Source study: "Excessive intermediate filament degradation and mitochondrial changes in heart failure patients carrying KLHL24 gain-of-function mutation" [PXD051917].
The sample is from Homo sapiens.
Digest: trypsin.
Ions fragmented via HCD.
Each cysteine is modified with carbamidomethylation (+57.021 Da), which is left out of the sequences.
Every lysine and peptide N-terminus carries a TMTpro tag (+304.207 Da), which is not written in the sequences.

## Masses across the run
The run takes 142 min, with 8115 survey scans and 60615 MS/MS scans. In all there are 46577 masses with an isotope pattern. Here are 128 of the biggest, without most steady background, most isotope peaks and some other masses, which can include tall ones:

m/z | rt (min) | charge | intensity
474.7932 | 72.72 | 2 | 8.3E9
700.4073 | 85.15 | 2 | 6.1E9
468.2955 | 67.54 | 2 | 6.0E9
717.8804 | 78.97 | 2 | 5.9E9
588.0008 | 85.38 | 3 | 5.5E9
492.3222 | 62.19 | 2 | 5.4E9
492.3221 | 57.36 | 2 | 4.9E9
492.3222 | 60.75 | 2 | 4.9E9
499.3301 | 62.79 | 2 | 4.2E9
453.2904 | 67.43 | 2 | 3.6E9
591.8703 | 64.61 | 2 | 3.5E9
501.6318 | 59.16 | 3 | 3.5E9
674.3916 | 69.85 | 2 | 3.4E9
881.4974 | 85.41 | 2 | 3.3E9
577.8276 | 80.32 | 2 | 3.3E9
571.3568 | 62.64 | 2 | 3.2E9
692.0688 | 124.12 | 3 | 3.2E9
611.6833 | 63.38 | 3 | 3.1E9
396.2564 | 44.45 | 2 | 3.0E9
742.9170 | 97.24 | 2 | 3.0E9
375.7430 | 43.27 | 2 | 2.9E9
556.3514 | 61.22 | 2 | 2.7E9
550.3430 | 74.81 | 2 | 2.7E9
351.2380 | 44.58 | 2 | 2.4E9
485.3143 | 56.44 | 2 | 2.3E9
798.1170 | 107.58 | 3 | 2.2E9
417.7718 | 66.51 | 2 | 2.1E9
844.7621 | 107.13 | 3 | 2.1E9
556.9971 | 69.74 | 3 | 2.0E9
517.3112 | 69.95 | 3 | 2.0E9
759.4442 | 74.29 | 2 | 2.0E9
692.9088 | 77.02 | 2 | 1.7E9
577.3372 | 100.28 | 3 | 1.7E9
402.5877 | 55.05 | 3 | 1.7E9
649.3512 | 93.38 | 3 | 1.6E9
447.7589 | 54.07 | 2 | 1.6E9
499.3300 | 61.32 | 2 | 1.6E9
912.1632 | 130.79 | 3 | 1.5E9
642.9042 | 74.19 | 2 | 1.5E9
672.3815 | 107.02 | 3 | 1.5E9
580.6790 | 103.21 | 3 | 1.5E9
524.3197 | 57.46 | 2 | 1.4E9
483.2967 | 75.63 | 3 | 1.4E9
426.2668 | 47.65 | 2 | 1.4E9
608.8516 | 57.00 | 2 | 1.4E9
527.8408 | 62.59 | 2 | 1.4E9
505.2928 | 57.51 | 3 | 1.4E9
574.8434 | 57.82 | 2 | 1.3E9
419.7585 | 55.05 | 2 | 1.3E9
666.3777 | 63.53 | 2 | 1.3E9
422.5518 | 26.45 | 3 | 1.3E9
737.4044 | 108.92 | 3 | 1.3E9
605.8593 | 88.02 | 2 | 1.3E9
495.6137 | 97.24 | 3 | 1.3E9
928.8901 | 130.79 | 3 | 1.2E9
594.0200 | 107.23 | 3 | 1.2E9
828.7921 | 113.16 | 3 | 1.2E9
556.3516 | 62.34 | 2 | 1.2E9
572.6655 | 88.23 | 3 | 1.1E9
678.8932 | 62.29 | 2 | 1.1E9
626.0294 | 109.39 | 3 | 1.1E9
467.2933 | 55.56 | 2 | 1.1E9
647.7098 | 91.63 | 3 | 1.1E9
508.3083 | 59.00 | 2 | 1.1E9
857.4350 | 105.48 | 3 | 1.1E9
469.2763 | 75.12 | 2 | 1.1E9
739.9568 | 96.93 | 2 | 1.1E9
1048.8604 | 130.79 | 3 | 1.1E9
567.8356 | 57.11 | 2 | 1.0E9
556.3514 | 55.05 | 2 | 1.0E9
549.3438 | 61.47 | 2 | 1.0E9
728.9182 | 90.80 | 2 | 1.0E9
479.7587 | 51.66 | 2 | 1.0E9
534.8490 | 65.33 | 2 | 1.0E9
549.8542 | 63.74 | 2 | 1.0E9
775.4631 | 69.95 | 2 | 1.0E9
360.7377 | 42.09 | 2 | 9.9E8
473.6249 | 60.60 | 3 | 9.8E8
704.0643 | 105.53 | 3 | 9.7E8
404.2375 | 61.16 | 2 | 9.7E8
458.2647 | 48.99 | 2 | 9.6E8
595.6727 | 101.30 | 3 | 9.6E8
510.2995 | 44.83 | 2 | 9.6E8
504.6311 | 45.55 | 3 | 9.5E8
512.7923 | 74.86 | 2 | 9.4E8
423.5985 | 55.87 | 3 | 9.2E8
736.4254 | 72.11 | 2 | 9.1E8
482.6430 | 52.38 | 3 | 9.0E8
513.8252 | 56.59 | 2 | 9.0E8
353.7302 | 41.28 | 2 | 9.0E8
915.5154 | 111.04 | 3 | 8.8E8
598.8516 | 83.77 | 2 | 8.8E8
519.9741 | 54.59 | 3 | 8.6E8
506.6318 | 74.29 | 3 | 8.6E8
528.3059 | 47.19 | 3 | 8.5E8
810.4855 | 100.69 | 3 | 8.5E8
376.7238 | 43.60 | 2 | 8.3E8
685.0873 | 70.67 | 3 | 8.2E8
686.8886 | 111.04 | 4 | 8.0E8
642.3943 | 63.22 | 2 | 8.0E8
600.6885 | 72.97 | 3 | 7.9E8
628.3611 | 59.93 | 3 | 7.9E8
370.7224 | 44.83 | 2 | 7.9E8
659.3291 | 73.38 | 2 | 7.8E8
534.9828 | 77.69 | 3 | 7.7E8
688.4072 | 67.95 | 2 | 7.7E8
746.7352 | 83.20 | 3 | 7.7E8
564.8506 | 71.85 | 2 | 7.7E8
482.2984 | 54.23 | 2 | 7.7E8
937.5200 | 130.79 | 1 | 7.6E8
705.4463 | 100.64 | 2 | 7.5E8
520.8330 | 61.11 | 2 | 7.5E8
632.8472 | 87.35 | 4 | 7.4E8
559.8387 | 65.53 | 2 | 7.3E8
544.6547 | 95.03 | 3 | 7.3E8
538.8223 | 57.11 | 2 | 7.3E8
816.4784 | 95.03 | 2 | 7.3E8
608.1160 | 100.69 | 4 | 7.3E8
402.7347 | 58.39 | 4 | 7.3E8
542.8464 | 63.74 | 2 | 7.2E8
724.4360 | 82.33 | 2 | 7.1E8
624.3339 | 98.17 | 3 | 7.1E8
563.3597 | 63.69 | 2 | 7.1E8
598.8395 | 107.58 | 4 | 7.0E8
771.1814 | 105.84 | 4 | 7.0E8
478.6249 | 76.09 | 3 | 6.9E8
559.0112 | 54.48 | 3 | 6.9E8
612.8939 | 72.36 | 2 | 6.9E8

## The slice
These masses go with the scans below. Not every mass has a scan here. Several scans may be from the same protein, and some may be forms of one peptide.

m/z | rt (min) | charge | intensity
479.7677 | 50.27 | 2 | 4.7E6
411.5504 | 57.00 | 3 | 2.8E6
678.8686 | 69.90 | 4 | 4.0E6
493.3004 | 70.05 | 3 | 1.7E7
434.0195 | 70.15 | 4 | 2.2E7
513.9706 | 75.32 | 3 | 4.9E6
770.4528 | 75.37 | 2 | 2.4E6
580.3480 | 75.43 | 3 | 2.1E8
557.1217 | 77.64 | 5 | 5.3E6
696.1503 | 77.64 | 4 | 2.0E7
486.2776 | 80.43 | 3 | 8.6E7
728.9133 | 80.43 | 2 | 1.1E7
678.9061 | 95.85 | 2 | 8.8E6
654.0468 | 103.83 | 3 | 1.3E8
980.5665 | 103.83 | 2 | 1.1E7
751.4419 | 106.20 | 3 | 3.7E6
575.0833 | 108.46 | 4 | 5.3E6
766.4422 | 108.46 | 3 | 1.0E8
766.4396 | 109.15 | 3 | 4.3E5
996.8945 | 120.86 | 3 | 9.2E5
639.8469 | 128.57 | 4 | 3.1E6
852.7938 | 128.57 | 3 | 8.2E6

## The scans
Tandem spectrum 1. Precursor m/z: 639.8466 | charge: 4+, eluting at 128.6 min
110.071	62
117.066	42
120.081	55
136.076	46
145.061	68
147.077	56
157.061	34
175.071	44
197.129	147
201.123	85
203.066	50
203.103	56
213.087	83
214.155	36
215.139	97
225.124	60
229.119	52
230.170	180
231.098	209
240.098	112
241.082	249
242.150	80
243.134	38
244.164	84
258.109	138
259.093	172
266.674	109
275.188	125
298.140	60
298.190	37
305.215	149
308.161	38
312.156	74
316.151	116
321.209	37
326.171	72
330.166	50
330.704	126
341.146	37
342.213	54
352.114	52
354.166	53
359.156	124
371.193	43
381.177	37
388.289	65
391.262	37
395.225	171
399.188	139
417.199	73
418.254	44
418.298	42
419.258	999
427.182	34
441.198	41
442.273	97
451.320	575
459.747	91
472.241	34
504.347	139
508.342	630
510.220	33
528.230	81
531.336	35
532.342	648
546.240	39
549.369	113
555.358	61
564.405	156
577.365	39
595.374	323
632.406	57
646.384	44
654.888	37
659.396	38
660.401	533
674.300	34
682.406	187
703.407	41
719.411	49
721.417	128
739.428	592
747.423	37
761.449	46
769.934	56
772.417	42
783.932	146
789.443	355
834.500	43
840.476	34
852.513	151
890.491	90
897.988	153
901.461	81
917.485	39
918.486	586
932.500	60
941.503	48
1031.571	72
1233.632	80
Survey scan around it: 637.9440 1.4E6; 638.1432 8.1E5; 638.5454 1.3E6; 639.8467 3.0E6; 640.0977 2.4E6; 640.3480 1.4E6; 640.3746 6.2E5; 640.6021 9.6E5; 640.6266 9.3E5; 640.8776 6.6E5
Suggested sequence: NLQEEISDLTEQLGSSGK
Estimated confidence: almost certain
Assigned peaks: 117.066 = internal-GS-CO | 145.061 = internal-GS | 147.077 = internal-SS-CO | 157.061 = internal-SS-H2O | 175.071 = internal-SS | 197.129 = internal-LT-H2O | 201.123 = internal-IS | 203.066 = internal-SD | 203.103 = internal-TE-CO | 213.087 = internal-TE-H2O | 214.155 = internal-LQ-CO | 215.139 = internal-LT | 225.124 = internal-EI-H2O | 229.119 = internal-DL | 231.098 = internal-TE | 240.098 = internal-QE-H2O | 241.082 = internal-EE-H2O | 242.150 = internal-LQ | 243.134 = internal-EI | 258.109 = internal-QE | 259.093 = internal-EE | 298.140 = internal-ISD-H2O | 298.190 = y3^2 | 305.215 = tag ion | 312.156 = internal-EIS-H2O | 316.151 = internal-ISD | 330.166 = internal-EIS | 341.146 = internal-TEQ-H2O | 359.156 = internal-TEQ | 371.193 = internal-LQE | 391.262 = a1 | 417.199 = internal-SDLT | 419.258 = b1 | 451.320 = y1 | 472.241 = internal-LTEQ | 504.347 = a2 | 508.342 = y2 | 532.342 = b2 | 577.365 = y3-H2O | 595.374 = y3 | 632.406 = a3 | 660.401 = b3 | 682.406 = y4 | 721.417 = y5-H2O | 739.428 = y5 | 761.449 = a4 | 772.417 = b4-NH3 | 789.443 = b4 | 834.500 = y6-H2O | 852.513 = y6 | 890.491 = a5 | 901.461 = b5-NH3 | 918.486 = b5 | 1031.571 = b6 | 1233.632 = b8

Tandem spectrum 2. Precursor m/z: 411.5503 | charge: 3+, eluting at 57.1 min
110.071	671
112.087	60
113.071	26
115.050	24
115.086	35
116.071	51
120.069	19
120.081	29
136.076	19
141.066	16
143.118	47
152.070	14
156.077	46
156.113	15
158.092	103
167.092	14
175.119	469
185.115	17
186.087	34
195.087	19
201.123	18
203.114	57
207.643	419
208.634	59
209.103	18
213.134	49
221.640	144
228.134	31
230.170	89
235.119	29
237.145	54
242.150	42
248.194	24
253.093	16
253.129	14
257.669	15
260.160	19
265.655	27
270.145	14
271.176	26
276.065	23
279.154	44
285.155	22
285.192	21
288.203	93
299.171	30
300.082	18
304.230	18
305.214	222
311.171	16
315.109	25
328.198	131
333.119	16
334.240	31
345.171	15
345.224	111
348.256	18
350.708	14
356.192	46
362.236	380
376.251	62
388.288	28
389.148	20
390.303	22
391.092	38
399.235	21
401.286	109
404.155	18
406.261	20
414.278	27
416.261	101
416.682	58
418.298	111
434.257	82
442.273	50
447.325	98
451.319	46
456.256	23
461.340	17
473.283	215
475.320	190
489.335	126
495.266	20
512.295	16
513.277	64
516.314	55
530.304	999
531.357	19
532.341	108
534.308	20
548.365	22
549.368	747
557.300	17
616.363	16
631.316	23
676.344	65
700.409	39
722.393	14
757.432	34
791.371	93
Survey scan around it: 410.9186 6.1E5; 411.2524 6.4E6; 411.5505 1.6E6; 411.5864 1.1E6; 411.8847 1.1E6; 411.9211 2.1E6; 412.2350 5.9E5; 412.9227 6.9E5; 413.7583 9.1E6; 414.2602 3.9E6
Suggested sequence: HDCDLLR
Estimated confidence: almost certain
Assigned peaks: 110.071 = immonium H | 112.087 = immonium R-NH3 | 158.092 = y1-NH3 | 175.119 = y1 | 221.640 = b1^2 | 270.145 = b2-H2O^2 | 271.176 = y2-NH3 | 279.154 = b2^2 | 288.203 = y2 | 305.214 = tag ion | 389.148 = internal-CDL | 391.092 = internal-DCD | 401.286 = y3 | 414.278 = a1 | 416.682 = b4^2 | 442.273 = b1 | 516.314 = y4 | 557.300 = b2 | 676.344 = y5 | 791.371 = y6

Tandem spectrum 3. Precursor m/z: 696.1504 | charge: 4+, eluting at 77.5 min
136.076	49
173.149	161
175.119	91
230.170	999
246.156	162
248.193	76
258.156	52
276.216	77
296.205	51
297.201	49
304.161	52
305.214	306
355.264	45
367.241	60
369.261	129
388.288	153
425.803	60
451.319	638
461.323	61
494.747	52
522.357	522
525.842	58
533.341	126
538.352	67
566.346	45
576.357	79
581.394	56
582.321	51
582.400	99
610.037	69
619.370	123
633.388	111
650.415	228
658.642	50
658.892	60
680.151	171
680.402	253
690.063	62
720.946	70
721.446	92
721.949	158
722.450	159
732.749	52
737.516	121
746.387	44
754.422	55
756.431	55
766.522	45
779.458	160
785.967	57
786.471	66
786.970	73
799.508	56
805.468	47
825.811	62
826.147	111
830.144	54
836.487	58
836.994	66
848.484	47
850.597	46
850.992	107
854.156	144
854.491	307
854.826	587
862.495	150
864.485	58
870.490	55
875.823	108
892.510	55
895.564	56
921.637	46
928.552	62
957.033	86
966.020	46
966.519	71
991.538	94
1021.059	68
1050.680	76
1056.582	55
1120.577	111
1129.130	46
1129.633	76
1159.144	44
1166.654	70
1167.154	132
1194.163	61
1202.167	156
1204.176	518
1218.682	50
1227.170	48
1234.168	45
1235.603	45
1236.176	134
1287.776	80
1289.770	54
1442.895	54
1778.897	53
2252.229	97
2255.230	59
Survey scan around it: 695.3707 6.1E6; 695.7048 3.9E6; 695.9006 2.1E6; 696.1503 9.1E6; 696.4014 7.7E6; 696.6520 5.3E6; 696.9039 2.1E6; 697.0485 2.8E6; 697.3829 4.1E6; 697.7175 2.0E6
Suggested sequence: KLAEKDEEM[+15.9949]EQAK
Estimated confidence: almost certain
Assigned peaks: 305.214 = tag ion | 369.261 = b1^2 | 425.803 = b2^2 | 451.319 = y1 | 461.323 = b3^2 | 522.357 = y2 | 525.842 = b4^2 | 533.341 = b6^3 | 576.357 = b7^3 | 619.370 = b8^3 | 633.388 = y3-NH3 | 650.415 = y3 | 680.151 = parent-CH4SO^4 | 680.402 = parent-CH4SO^4 13C | 737.516 = b1 | 779.458 = y4 | 799.508 = b6^2 | 850.597 = b2 | 862.495 = y5-CH4SO | 921.637 = b3 | 928.552 = b8^2 | 991.538 = y6-CH4SO | 1050.680 = b4 | 1120.577 = y7-CH4SO | 1235.603 = y8-CH4SO

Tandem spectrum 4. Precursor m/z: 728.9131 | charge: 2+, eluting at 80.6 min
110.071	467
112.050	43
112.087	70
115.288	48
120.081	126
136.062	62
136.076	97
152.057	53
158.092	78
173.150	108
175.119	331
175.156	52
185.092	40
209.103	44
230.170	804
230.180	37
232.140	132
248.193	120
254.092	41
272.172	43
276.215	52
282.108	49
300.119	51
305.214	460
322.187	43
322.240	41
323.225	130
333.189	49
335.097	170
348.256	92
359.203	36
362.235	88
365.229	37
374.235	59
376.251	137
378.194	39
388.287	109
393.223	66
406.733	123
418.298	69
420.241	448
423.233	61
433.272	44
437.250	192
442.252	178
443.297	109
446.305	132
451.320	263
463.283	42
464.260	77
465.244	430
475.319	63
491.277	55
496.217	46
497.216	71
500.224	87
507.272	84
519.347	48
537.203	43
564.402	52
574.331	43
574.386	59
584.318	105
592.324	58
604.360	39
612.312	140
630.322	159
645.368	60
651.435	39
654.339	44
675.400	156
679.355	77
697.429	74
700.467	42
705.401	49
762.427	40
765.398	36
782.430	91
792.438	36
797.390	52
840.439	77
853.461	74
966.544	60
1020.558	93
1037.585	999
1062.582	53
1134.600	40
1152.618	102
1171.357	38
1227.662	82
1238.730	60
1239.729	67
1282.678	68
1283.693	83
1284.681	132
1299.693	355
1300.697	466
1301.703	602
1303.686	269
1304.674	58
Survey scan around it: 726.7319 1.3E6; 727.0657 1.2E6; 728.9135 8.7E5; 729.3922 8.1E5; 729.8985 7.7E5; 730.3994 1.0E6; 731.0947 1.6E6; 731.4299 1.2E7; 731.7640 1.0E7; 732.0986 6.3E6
Suggested sequence: N[+0.9840]ALAHALQSAR
Estimated confidence: almost certain
Assigned peaks: 110.071 = immonium H | 112.087 = immonium R-NH3 | 158.092 = y1-NH3 | 175.119 = y1 | 305.214 = tag ion | 322.187 = internal-LAH | 333.189 = y3 | 393.223 = internal-ALAH | 406.733 = b5^2 | 420.241 = b1 | 442.252 = b6^2 | 463.283 = a2 | 491.277 = b2 | 574.331 = y5 | 604.360 = b3 | 645.368 = y6 | 675.400 = b4 | 765.398 = y7-NH3 | 782.430 = y7 | 853.461 = y8 | 966.544 = y9 | 1020.558 = y10-NH3 | 1037.585 = y10

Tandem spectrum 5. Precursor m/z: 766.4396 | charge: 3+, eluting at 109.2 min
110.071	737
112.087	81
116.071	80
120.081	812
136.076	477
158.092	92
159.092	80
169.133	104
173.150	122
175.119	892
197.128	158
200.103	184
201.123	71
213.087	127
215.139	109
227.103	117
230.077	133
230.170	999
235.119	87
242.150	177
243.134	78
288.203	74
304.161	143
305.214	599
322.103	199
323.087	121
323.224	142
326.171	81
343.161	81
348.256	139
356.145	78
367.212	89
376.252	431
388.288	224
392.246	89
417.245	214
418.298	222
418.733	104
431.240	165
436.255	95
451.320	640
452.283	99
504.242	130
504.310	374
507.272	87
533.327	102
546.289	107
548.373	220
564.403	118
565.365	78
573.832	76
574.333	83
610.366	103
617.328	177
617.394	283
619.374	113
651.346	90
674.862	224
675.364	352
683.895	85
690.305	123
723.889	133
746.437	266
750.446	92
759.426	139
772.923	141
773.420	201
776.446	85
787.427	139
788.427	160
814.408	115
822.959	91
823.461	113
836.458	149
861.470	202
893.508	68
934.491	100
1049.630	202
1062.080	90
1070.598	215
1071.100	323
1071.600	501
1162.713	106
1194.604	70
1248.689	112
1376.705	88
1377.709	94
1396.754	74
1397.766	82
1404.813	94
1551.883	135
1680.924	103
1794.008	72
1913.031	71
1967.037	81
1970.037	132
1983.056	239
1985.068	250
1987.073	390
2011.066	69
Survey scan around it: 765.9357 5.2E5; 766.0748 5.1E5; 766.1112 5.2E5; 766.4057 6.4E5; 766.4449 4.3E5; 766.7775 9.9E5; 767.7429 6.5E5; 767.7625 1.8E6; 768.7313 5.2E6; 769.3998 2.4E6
Suggested sequence: AQLEFNQIKAEIER
Estimated confidence: almost certain
Assigned peaks: 112.087 = immonium R-NH3 | 120.081 = immonium F | 158.092 = y1-NH3 | 175.119 = y1 | 304.161 = y2 | 305.214 = tag ion | 348.256 = a1 | 376.252 = b1 | 417.245 = y3 | 504.242 = internal-LEFN | 504.310 = b2 | 546.289 = y4 | 617.328 = y5 | 617.394 = b3 | 746.437 = b4 | 776.446 = y10^2 | 893.508 = b5 | 1049.630 = y6 | 1162.713 = y7 | 1248.689 = b8 | 1404.813 = y9 | 1551.883 = y10 | 1680.924 = y11 | 1794.008 = y12

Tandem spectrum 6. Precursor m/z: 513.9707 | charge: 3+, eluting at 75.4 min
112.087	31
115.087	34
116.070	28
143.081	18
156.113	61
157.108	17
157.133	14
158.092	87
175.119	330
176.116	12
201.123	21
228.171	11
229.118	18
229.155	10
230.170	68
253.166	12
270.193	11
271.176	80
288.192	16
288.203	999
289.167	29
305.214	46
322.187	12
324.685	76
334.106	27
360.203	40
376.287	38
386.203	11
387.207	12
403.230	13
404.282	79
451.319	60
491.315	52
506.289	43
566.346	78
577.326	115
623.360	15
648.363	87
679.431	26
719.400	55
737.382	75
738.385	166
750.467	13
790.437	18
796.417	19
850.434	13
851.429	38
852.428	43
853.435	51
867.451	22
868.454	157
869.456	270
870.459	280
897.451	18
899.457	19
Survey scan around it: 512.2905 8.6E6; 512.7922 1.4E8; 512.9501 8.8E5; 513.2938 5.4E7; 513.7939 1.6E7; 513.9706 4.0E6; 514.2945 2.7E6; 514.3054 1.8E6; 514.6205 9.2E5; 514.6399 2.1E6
Suggested sequence: SNAAAAALDK
Estimated confidence: highly likely
Assigned peaks: 305.214 = tag ion | 451.319 = y1 | 506.289 = b2 | 566.346 = y2 | 577.326 = b3 | 648.363 = b4 | 679.431 = y3 | 719.400 = b5 | 750.467 = y4 | 790.437 = b6

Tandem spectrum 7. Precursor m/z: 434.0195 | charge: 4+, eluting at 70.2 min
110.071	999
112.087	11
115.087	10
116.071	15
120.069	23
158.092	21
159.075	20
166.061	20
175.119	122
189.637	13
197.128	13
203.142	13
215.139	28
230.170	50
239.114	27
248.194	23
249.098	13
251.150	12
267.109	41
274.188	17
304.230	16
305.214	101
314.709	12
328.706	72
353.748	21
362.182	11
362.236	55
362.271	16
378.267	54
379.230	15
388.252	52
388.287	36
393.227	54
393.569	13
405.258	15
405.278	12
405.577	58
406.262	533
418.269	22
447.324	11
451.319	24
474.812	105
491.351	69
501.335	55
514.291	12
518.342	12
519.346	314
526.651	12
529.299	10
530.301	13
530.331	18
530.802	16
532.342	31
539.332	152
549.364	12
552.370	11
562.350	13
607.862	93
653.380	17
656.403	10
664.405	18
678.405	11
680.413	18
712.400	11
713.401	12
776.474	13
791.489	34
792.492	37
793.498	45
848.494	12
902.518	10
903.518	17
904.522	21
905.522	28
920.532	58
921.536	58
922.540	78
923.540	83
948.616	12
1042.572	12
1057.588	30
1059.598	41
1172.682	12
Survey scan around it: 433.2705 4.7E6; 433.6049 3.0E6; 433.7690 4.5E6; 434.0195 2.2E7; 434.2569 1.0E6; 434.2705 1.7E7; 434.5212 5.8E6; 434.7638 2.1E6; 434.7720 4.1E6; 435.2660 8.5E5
Suggested sequence: TIHELEKVR
Estimated confidence: almost certain
Assigned peaks: 110.071 = immonium H | 112.087 = immonium R-NH3 | 158.092 = y1-NH3 | 175.119 = y1 | 239.114 = internal-HE-CO | 249.098 = internal-HE-H2O | 251.150 = internal-IH | 267.109 = internal-HE | 274.188 = y2 | 305.214 = tag ion | 328.706 = b3^2 | 353.748 = y3^2 | 378.267 = a1 | 393.227 = b4^2 | 405.577 = y7^3 | 406.262 = b1 | 418.269 = y4^2 | 474.812 = y5^2 | 491.351 = a2 | 501.335 = b2-H2O | 514.291 = b6^2 | 519.346 = b2 | 530.331 = y6-H2O^2 | 539.332 = y6^2 | 562.350 = internal-EK | 607.862 = y7^2 | 656.403 = b3 | 664.405 = y8^2 | 948.616 = y5

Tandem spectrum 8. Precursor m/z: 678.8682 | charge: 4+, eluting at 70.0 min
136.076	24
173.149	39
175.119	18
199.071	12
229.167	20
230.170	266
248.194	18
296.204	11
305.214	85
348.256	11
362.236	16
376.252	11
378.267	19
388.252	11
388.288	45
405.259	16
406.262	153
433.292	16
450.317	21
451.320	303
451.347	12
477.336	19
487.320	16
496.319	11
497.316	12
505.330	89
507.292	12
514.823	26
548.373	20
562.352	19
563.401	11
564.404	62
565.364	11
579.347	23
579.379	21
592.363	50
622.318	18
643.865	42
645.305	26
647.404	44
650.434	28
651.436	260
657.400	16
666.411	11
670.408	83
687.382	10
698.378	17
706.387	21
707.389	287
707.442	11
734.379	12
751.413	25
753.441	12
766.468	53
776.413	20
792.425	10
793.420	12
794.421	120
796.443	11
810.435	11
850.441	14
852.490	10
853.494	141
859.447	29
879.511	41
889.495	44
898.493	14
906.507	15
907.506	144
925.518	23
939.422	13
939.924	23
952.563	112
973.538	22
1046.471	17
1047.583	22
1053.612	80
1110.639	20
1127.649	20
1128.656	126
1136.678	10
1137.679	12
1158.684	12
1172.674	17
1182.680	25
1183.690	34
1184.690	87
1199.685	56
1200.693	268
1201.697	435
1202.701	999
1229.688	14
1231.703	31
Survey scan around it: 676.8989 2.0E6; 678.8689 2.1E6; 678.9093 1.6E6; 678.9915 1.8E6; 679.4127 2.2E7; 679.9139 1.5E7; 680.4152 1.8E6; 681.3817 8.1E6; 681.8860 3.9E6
Suggested sequence: QKYEESQSELESSQK
Estimated confidence: highly likely
Assigned peaks: 136.076 = immonium Y | 305.214 = tag ion | 433.292 = b2^2 | 451.320 = y1 | 514.823 = b3^2 | 562.352 = y2-NH3 | 579.347 = b4^2 | 579.379 = y2 | 643.865 = b5^2 | 666.411 = y3 | 687.382 = b6^2 | 751.413 = b7^2 | 753.441 = y4 | 850.441 = b9-H2O^2 | 859.447 = b9^2
Apparently also in the isolation window: TVSDSIK (2+, m/z 679.41): 505.330 = b2 | 564.404 = y2 | 592.363 = b3 | 651.436 = y3 | 707.389 = b4 | 766.468 = y4 | 794.421 = b5 | 853.494 = y5 | 907.506 = b6 | 952.563 = y6

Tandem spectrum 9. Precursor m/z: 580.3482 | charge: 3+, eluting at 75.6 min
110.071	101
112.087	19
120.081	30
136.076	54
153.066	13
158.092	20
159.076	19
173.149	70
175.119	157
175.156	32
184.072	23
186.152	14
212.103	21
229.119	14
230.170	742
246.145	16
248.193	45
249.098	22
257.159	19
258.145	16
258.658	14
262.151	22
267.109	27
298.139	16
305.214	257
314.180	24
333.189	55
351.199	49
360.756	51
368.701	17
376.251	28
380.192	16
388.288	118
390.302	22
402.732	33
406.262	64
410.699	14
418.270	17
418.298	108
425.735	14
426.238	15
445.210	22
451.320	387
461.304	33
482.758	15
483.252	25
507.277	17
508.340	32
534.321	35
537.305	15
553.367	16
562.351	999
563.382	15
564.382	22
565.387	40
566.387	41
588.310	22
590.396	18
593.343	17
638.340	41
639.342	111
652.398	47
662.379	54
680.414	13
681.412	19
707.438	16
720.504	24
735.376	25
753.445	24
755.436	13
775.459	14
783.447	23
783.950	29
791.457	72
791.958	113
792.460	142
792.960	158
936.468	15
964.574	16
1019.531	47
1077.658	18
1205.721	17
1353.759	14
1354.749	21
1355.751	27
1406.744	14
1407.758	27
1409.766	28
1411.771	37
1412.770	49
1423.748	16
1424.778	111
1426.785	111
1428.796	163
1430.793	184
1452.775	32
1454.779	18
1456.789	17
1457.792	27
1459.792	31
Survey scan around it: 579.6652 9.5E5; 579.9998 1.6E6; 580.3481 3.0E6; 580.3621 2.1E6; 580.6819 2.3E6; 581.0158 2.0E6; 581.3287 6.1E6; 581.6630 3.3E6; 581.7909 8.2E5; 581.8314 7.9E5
Suggested sequence: TQQLEDLKR
Estimated confidence: highly likely
Assigned peaks: 112.087 = immonium R-NH3 | 158.092 = y1-NH3 | 175.119 = y1 | 305.214 = tag ion | 360.756 = y3^2 | 406.262 = b1 | 418.270 = y4^2 | 534.321 = b2 | 590.396 = y2-NH3 | 662.379 = b3 | 720.504 = y3 | 775.459 = b4 | 964.574 = y5 | 1019.531 = b6 | 1077.658 = y6 | 1205.721 = y7

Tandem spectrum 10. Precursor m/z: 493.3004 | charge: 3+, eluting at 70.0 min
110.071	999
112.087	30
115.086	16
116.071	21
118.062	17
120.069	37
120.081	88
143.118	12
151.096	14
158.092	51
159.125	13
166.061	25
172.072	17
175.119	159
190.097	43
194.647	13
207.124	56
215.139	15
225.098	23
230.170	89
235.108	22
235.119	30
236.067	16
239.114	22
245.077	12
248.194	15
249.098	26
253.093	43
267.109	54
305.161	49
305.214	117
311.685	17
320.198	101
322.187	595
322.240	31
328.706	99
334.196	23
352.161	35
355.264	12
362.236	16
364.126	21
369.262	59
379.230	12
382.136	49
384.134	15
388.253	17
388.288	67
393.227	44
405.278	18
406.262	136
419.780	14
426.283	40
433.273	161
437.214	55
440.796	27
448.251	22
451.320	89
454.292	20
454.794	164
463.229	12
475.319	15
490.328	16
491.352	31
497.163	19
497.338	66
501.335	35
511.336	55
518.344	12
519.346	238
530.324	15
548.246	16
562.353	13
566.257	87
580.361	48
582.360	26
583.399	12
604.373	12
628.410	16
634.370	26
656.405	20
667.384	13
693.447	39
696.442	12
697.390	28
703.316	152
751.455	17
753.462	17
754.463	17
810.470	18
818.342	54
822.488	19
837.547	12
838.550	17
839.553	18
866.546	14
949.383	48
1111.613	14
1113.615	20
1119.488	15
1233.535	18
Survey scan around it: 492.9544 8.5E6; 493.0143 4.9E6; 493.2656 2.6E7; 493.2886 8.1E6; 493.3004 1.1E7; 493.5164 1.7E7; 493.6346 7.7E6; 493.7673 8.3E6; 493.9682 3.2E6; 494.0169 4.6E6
Compared with scan 7, this peptide measures about 255.17 Da lighter. Recurring here: that scan's b1, b2, b3, b3^2 and b4^2. Shifted by that mass: scan 7's y5 to 693.447 (y3 here).
Suggested sequence: TIHELEK
Estimated confidence: almost certain
Assigned peaks: 110.071 = immonium H | 305.214 = tag ion | 328.706 = b3^2 | 393.227 = b4^2 | 406.262 = b1 | 451.320 = y1 | 491.352 = a2 | 501.335 = b2-H2O | 519.346 = b2 | 562.353 = y2-H2O | 580.361 = y2 | 628.410 = a3 | 656.405 = b3 | 693.447 = y3 | 822.488 = y4
Apparently also in the isolation window: KNGLMDHEDFR (4+, m/z 493.27): 175.119 = y1 | 322.187 = y2 | 437.214 = y3 | 566.257 = y4 | 703.316 = y5 | 818.342 = y6 | 949.383 = y7 | 1119.488 = y9 | 1233.535 = y10

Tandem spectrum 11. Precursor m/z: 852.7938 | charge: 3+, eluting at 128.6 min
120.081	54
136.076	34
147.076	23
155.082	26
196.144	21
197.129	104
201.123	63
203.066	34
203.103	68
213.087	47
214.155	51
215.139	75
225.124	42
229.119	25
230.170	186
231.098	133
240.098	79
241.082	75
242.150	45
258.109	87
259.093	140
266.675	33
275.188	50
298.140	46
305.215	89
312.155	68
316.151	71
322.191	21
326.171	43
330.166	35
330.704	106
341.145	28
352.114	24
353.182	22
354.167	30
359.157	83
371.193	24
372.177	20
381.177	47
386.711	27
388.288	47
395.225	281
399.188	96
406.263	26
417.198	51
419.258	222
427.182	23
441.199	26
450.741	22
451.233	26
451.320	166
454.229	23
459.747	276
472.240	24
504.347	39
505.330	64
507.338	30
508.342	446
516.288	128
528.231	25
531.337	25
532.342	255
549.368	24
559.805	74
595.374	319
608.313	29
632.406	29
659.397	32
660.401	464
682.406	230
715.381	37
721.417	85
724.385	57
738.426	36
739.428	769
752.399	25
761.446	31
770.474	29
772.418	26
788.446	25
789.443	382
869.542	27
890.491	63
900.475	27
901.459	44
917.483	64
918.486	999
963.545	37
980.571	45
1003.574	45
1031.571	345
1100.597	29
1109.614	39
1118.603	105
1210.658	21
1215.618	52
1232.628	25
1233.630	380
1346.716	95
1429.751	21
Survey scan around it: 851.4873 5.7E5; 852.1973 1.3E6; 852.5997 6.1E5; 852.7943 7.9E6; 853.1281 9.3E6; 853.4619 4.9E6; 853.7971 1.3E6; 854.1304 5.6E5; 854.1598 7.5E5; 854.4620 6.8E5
The same neutral mass as scan 1, at another charge and at about the same time. The peaks in common include scan 1's b5, b6, b8, y1, y2, y3, y4 and y5.
Suggested sequence: NLQEEISDLTEQLGSSGK
Estimated confidence: almost certain
Assigned peaks: 197.129 = internal-LT-H2O | 201.123 = internal-IS | 203.066 = internal-SD | 203.103 = internal-TE-CO | 213.087 = internal-TE-H2O | 214.155 = internal-LQ-CO | 215.139 = internal-LT | 229.119 = internal-DL | 231.098 = internal-TE | 240.098 = internal-QE-H2O | 241.082 = internal-EE-H2O | 242.150 = internal-LQ | 258.109 = internal-QE | 259.093 = internal-EE | 298.140 = internal-ISD-H2O | 305.215 = tag ion | 312.155 = internal-EIS-H2O | 316.151 = internal-ISD | 330.166 = internal-EIS | 341.145 = internal-TEQ-H2O | 353.182 = internal-LQE-H2O | 354.167 = internal-EEI-H2O | 359.157 = internal-TEQ | 371.193 = internal-LQE | 372.177 = internal-EEI | 417.198 = internal-SDLT | 419.258 = b1 | 451.320 = y1 | 472.240 = internal-LTEQ | 504.347 = a2 | 508.342 = y2 | 532.342 = b2 | 595.374 = y3 | 632.406 = a3 | 660.401 = b3 | 682.406 = y4 | 721.417 = y5-H2O | 739.428 = y5 | 761.446 = a4 | 772.418 = b4-NH3 | 789.443 = b4 | 890.491 = a5 | 900.475 = b5-H2O | 901.459 = b5-NH3 | 918.486 = b5 | 963.545 = y7-NH3 | 980.571 = y7 | 1003.574 = a6 | 1031.571 = b6 | 1100.597 = b7-H2O | 1109.614 = y8 | 1118.603 = b7 | 1210.658 = y9 | 1215.618 = b8-H2O | 1233.630 = b8 | 1346.716 = b9 | 1429.751 = b10-H2O

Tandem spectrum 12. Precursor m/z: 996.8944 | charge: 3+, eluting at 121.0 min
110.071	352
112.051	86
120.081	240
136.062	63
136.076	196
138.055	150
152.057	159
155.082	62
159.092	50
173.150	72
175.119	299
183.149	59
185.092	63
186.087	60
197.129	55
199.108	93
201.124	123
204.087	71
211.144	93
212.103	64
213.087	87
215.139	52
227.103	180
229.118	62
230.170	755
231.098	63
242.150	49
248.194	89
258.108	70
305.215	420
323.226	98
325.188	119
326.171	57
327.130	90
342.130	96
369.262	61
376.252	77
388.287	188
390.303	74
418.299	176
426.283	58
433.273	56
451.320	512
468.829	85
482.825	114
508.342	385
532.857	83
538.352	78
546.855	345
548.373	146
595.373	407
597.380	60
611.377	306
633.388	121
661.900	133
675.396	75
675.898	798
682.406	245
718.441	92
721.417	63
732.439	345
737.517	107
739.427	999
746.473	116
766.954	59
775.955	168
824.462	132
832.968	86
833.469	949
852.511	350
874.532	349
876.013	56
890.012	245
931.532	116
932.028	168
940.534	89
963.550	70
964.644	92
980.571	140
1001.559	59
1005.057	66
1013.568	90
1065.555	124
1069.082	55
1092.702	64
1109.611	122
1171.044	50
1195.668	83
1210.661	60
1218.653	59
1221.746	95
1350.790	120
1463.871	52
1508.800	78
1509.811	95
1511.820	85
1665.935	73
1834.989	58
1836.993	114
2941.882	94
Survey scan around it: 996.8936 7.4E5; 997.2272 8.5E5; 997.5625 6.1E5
Relative to scan 11, this peptide measures about 432.30 Da heavier. Shared peaks include scan 11's y1, y2, y3, y4, y5, y7, y8 and y9. Moved by the same mass: scan 11's b2 to 964.644 (b3 here), b3 to 1092.702 (b4 here), b4 to 1221.746 (b5 here), b5 to 1350.790 (b6 here), b6 to 1463.871 (b7 here).
Suggested sequence: KNLQEEISDLTEQLGSSGK
Estimated confidence: almost certain
Assigned peaks: 197.129 = internal-LT-H2O | 201.124 = internal-IS | 213.087 = internal-TE-H2O | 215.139 = internal-LT | 229.118 = internal-DL | 231.098 = internal-TE | 242.150 = internal-LQ | 258.108 = internal-QE | 305.215 = tag ion | 369.262 = b1^2 | 426.283 = b2^2 | 451.320 = y1 | 482.825 = b3^2 | 508.342 = y2 | 546.855 = b4^2 | 595.373 = y3 | 611.377 = b5^2 | 675.898 = b6^2 | 682.406 = y4 | 721.417 = y5-H2O | 732.439 = b7^2 | 737.517 = b1 | 739.427 = y5 | 766.954 = b8-H2O^2 | 775.955 = b8^2 | 824.462 = b9-H2O^2 | 833.469 = b9^2 | 852.511 = y6 | 890.012 = b10^2 | 931.532 = b11-H2O^2 | 932.028 = b11-NH3^2 | 940.534 = b11^2 | 963.550 = y7-NH3 | 964.644 = b3 | 980.571 = y7 | 1005.057 = b12^2 | 1069.082 = b13^2 | 1092.702 = b4 | 1109.611 = y8 | 1210.661 = y9 | 1221.746 = b5 | 1350.790 = b6 | 1463.871 = b7 | 1665.935 = b9

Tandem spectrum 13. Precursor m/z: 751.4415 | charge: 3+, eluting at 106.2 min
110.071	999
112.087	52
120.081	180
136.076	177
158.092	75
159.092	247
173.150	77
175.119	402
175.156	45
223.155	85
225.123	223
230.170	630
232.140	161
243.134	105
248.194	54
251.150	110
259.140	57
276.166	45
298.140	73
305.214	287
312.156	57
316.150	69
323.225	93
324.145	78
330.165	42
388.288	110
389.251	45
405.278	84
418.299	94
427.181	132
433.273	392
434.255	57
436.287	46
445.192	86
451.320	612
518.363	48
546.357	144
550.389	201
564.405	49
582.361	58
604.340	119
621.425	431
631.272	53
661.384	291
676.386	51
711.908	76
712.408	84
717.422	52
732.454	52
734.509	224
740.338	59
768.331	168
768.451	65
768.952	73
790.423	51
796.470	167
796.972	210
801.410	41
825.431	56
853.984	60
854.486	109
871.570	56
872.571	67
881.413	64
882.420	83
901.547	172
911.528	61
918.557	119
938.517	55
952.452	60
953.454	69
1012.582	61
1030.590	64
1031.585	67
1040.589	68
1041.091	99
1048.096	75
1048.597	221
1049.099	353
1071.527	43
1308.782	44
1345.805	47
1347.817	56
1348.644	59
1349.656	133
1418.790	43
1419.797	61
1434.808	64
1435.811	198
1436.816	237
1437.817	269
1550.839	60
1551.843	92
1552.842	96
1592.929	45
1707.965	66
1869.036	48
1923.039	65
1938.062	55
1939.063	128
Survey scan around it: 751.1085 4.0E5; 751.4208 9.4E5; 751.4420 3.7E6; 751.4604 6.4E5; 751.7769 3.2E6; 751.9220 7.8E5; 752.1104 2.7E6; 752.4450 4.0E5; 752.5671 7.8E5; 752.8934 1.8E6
Suggested sequence: QLDEKEALISQLTR
Estimated confidence: almost certain
Assigned peaks: 112.087 = immonium R-NH3 | 158.092 = y1-NH3 | 175.119 = y1 | 259.140 = y2-NH3 | 276.166 = y2 | 305.214 = tag ion | 389.251 = y3 | 405.278 = a1 | 433.273 = b1 | 518.363 = a2 | 546.357 = b2 | 604.340 = y5 | 661.384 = b3 | 676.386 = b6^2 | 711.908 = b7^2 | 712.408 = b7^2 13C | 717.422 = y6 | 768.451 = b8^2 | 768.952 = b8^2 13C | 790.423 = b4 | 796.470 = y11^2 | 796.972 = y11^2 13C | 853.984 = y12^2 | 854.486 = y12^2 13C | 901.547 = y8 | 1012.582 = y9-H2O | 1030.590 = y9 | 1031.585 = y9 13C

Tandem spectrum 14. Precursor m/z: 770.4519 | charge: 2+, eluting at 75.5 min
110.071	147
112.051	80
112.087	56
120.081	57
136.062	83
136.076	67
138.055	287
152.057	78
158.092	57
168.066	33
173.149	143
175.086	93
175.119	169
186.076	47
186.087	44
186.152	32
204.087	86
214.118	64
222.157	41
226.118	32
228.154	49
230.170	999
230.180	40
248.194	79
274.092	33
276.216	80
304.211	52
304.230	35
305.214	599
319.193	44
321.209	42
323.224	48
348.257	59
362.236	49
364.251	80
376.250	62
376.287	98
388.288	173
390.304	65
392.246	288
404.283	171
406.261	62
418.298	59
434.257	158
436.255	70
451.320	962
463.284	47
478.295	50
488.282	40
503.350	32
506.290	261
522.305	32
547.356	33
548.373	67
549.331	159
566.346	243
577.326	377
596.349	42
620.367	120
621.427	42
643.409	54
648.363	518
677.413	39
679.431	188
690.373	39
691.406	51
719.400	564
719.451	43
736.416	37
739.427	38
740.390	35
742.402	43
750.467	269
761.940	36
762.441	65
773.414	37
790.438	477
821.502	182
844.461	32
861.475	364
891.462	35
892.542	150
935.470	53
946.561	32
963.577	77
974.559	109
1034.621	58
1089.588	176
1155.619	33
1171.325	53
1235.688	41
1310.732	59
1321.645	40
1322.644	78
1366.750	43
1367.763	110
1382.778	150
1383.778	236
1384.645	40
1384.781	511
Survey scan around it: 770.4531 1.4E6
The same neutral mass as scan 6, in a different charge state and at about the same time. The peaks in common include scan 6's b3, b4, b5, b6, y1, y2, y3 and y4.
Suggested sequence: SNAAAAALDK
Estimated confidence: almost certain
Assigned peaks: 158.092 = internal-NA-CO | 186.087 = internal-NA | 214.118 = internal-AAA | 305.214 = tag ion | 364.251 = a1 | 392.246 = b1 | 451.320 = y1 | 478.295 = a2 | 488.282 = b2-H2O | 506.290 = b2 | 549.331 = a3 | 566.346 = y2 | 577.326 = b3 | 620.367 = a4 | 648.363 = b4 | 679.431 = y3 | 691.406 = a5 | 719.400 = b5 | 750.467 = y4 | 761.940 = parent-NH3^2 | 762.441 = a6 | 773.414 = b6-NH3 | 790.438 = b6 | 821.502 = y5 | 861.475 = b7 | 892.542 = y6 | 946.561 = y7-NH3 | 963.577 = y7 | 974.559 = b8 | 1034.621 = y8 | 1089.588 = b9

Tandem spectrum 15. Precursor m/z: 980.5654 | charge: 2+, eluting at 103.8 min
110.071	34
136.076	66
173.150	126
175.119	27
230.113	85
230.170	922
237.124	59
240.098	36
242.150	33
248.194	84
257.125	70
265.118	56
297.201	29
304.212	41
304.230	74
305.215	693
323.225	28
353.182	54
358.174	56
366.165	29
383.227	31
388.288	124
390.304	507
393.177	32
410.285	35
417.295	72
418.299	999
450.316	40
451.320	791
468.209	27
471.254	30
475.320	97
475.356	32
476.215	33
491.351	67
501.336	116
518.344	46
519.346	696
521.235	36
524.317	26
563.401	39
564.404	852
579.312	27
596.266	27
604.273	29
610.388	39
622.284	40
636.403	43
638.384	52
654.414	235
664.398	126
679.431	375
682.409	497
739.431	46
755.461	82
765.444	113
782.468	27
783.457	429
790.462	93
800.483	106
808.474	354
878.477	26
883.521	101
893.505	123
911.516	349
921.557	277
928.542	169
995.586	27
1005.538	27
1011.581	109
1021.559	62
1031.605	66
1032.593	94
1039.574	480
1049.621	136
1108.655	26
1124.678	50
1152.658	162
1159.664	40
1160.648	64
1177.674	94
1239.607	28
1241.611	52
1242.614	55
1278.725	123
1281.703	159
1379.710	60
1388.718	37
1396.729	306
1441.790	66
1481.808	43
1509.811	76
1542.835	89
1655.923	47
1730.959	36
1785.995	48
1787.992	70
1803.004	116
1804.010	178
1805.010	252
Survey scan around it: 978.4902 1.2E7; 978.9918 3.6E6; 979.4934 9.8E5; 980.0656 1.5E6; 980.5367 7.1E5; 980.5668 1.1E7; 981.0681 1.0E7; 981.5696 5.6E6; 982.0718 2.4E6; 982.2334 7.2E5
Suggested sequence: LTYTQQLEDLK
Estimated confidence: almost certain
Assigned peaks: 136.076 = immonium Y | 230.113 = internal-TQ | 237.124 = internal-TY-CO | 242.150 = internal-QL | 257.125 = internal-QQ | 265.118 = internal-TY | 305.215 = tag ion | 358.174 = internal-TQQ | 366.165 = internal-TYT | 390.304 = a1 | 393.177 = internal-YTQ | 418.299 = b1 | 451.320 = y1 | 471.254 = internal-TQQL | 491.351 = a2 | 501.336 = b2-H2O | 519.346 = b2 | 521.235 = internal-YTQQ | 564.404 = y2 | 654.414 = a3 | 664.398 = b3-H2O | 679.431 = y3 | 682.409 = b3 | 755.461 = a4 | 765.444 = b4-H2O | 783.457 = b4 | 790.462 = y4-H2O | 808.474 = y4 | 883.521 = a5 | 893.505 = b5-H2O | 911.516 = b5 | 921.557 = y5 | 1011.581 = a6 | 1021.559 = b6-H2O | 1031.605 = y6-H2O | 1032.593 = y6-NH3 | 1039.574 = b6 | 1049.621 = y6 | 1152.658 = b7 | 1159.664 = y7-H2O | 1160.648 = y7-NH3 | 1177.674 = y7 | 1278.725 = y8 | 1281.703 = b8 | 1379.710 = b9-NH3 | 1396.729 = b9 | 1441.790 = y9 | 1481.808 = a10 | 1509.811 = b10 | 1542.835 = y10

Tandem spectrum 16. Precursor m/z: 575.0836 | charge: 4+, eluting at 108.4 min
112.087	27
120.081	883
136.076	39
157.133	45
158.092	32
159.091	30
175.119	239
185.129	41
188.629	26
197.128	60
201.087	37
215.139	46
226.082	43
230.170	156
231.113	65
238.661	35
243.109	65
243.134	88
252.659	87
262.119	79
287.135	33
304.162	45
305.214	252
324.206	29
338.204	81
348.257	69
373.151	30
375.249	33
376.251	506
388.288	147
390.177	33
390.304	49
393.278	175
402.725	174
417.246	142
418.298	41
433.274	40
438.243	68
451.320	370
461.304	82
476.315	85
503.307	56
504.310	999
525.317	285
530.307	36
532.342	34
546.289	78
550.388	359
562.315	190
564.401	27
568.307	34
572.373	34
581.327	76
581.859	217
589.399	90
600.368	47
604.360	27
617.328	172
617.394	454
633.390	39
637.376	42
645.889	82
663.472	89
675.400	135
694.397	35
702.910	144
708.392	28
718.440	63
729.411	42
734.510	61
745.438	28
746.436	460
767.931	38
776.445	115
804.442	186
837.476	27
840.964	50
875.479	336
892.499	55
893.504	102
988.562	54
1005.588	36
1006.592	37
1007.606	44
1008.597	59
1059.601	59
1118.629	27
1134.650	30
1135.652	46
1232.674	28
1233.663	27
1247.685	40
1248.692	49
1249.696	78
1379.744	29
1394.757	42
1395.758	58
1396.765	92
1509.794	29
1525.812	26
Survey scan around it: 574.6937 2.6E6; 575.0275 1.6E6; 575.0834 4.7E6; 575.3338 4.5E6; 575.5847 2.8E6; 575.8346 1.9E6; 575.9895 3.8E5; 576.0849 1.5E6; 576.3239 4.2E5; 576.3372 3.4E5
Same neutral mass as scan 5, in a different charge state. Shared peaks include scan 5's b5, b8, y1, y2, y3, y4, y5 and y10^2.
Suggested sequence: AQLEFNQIKAEIER
Estimated confidence: almost certain
Assigned peaks: 112.087 = immonium R-NH3 | 120.081 = immonium F | 158.092 = y1-NH3 | 175.119 = y1 | 201.087 = internal-AE | 215.139 = internal-LE-CO | 243.109 = internal-NQ | 243.134 = internal-LE | 262.119 = internal-FN | 287.135 = y2-NH3 | 304.162 = y2 | 305.214 = tag ion | 348.257 = a1 | 376.251 = b1 | 390.177 = internal-FNQ | 417.246 = y3 | 476.315 = a2 | 504.310 = b2 | 525.317 = y6^2 | 546.289 = y4 | 581.859 = y7^2 | 589.399 = a3 | 600.368 = b3-NH3 | 617.328 = y5 | 617.394 = b3 | 633.390 = internal-KAE | 637.376 = y8-NH3^2 | 645.889 = y8^2 | 694.397 = y9-NH3^2 | 702.910 = y9^2 | 718.440 = a4 | 729.411 = b4-NH3 | 746.436 = b4 | 767.931 = y10-NH3^2 | 776.445 = y10^2 | 840.964 = y11^2 | 893.504 = b5 | 1248.692 = b8
Apparently also in the isolation window: QEIEALAIVK (3+, m/z 574.69): 451.320 = y1 | 550.388 = y2 | 562.315 = b2 | 663.472 = y3 | 675.400 = b3 | 734.510 = y4 | 804.442 = b4 | 875.479 = b5 | 988.562 = b6 | 1059.601 = b7

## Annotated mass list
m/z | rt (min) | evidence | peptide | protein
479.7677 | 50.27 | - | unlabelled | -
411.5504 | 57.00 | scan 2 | HDCDLLR | MYH7 (or a close relative)
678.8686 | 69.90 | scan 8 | QKYEESQSELESSQK | MYH7 (or a close relative)
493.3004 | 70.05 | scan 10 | TIHELEK | MYH7 (or a close relative)
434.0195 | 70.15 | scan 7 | TIHELEKVR | MYH7
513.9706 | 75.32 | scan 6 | SNAAAAALDK | MYH7 (or a close relative)
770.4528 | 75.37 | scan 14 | SNAAAAALDK | MYH7 (or a close relative)
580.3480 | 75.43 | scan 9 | TQQLEDLKR | MYH7
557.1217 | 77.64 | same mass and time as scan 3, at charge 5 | KLAEKDEEM[+15.9949]EQAK | MYH7 (or a close relative)
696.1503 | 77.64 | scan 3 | KLAEKDEEM[+15.9949]EQAK | MYH7 (or a close relative)
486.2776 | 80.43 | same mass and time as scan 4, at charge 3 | N[+0.9840]ALAHALQSAR | MYH7 (or a close relative)
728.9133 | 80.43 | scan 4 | N[+0.9840]ALAHALQSAR | MYH7 (or a close relative)
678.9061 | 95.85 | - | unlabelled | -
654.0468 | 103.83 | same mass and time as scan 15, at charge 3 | LTYTQQLEDLK | MYH7
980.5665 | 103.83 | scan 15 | LTYTQQLEDLK | MYH7
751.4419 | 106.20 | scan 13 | QLDEKEALISQLTR | MYH7
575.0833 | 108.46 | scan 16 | AQLEFNQIKAEIER | MYH7 (or a close relative)
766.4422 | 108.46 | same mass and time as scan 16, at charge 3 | AQLEFNQIKAEIER | MYH7 (or a close relative)
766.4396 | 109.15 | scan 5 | AQLEFNQIKAEIER | MYH7 (or a close relative)
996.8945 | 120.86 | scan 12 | KNLQEEISDLTEQLGSSGK | MYH7
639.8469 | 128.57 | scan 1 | NLQEEISDLTEQLGSSGK | MYH7
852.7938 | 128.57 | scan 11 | NLQEEISDLTEQLGSSGK | MYH7

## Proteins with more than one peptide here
- Scans 1, 2, 3, 4, 5, 6, 7, 8, 9, 10, 11, 12, 13, 14, 15 and 16: 13 peptides of Myosin-7 (MYH7, P12883). These scans cover residues 1290-1303, 1306-1317, 1327-1344, 1435-1444, 1458-1472, 1503-1530 and 1561-1587 of its 1935 residues. 7 of the peptides could also come from a close relative.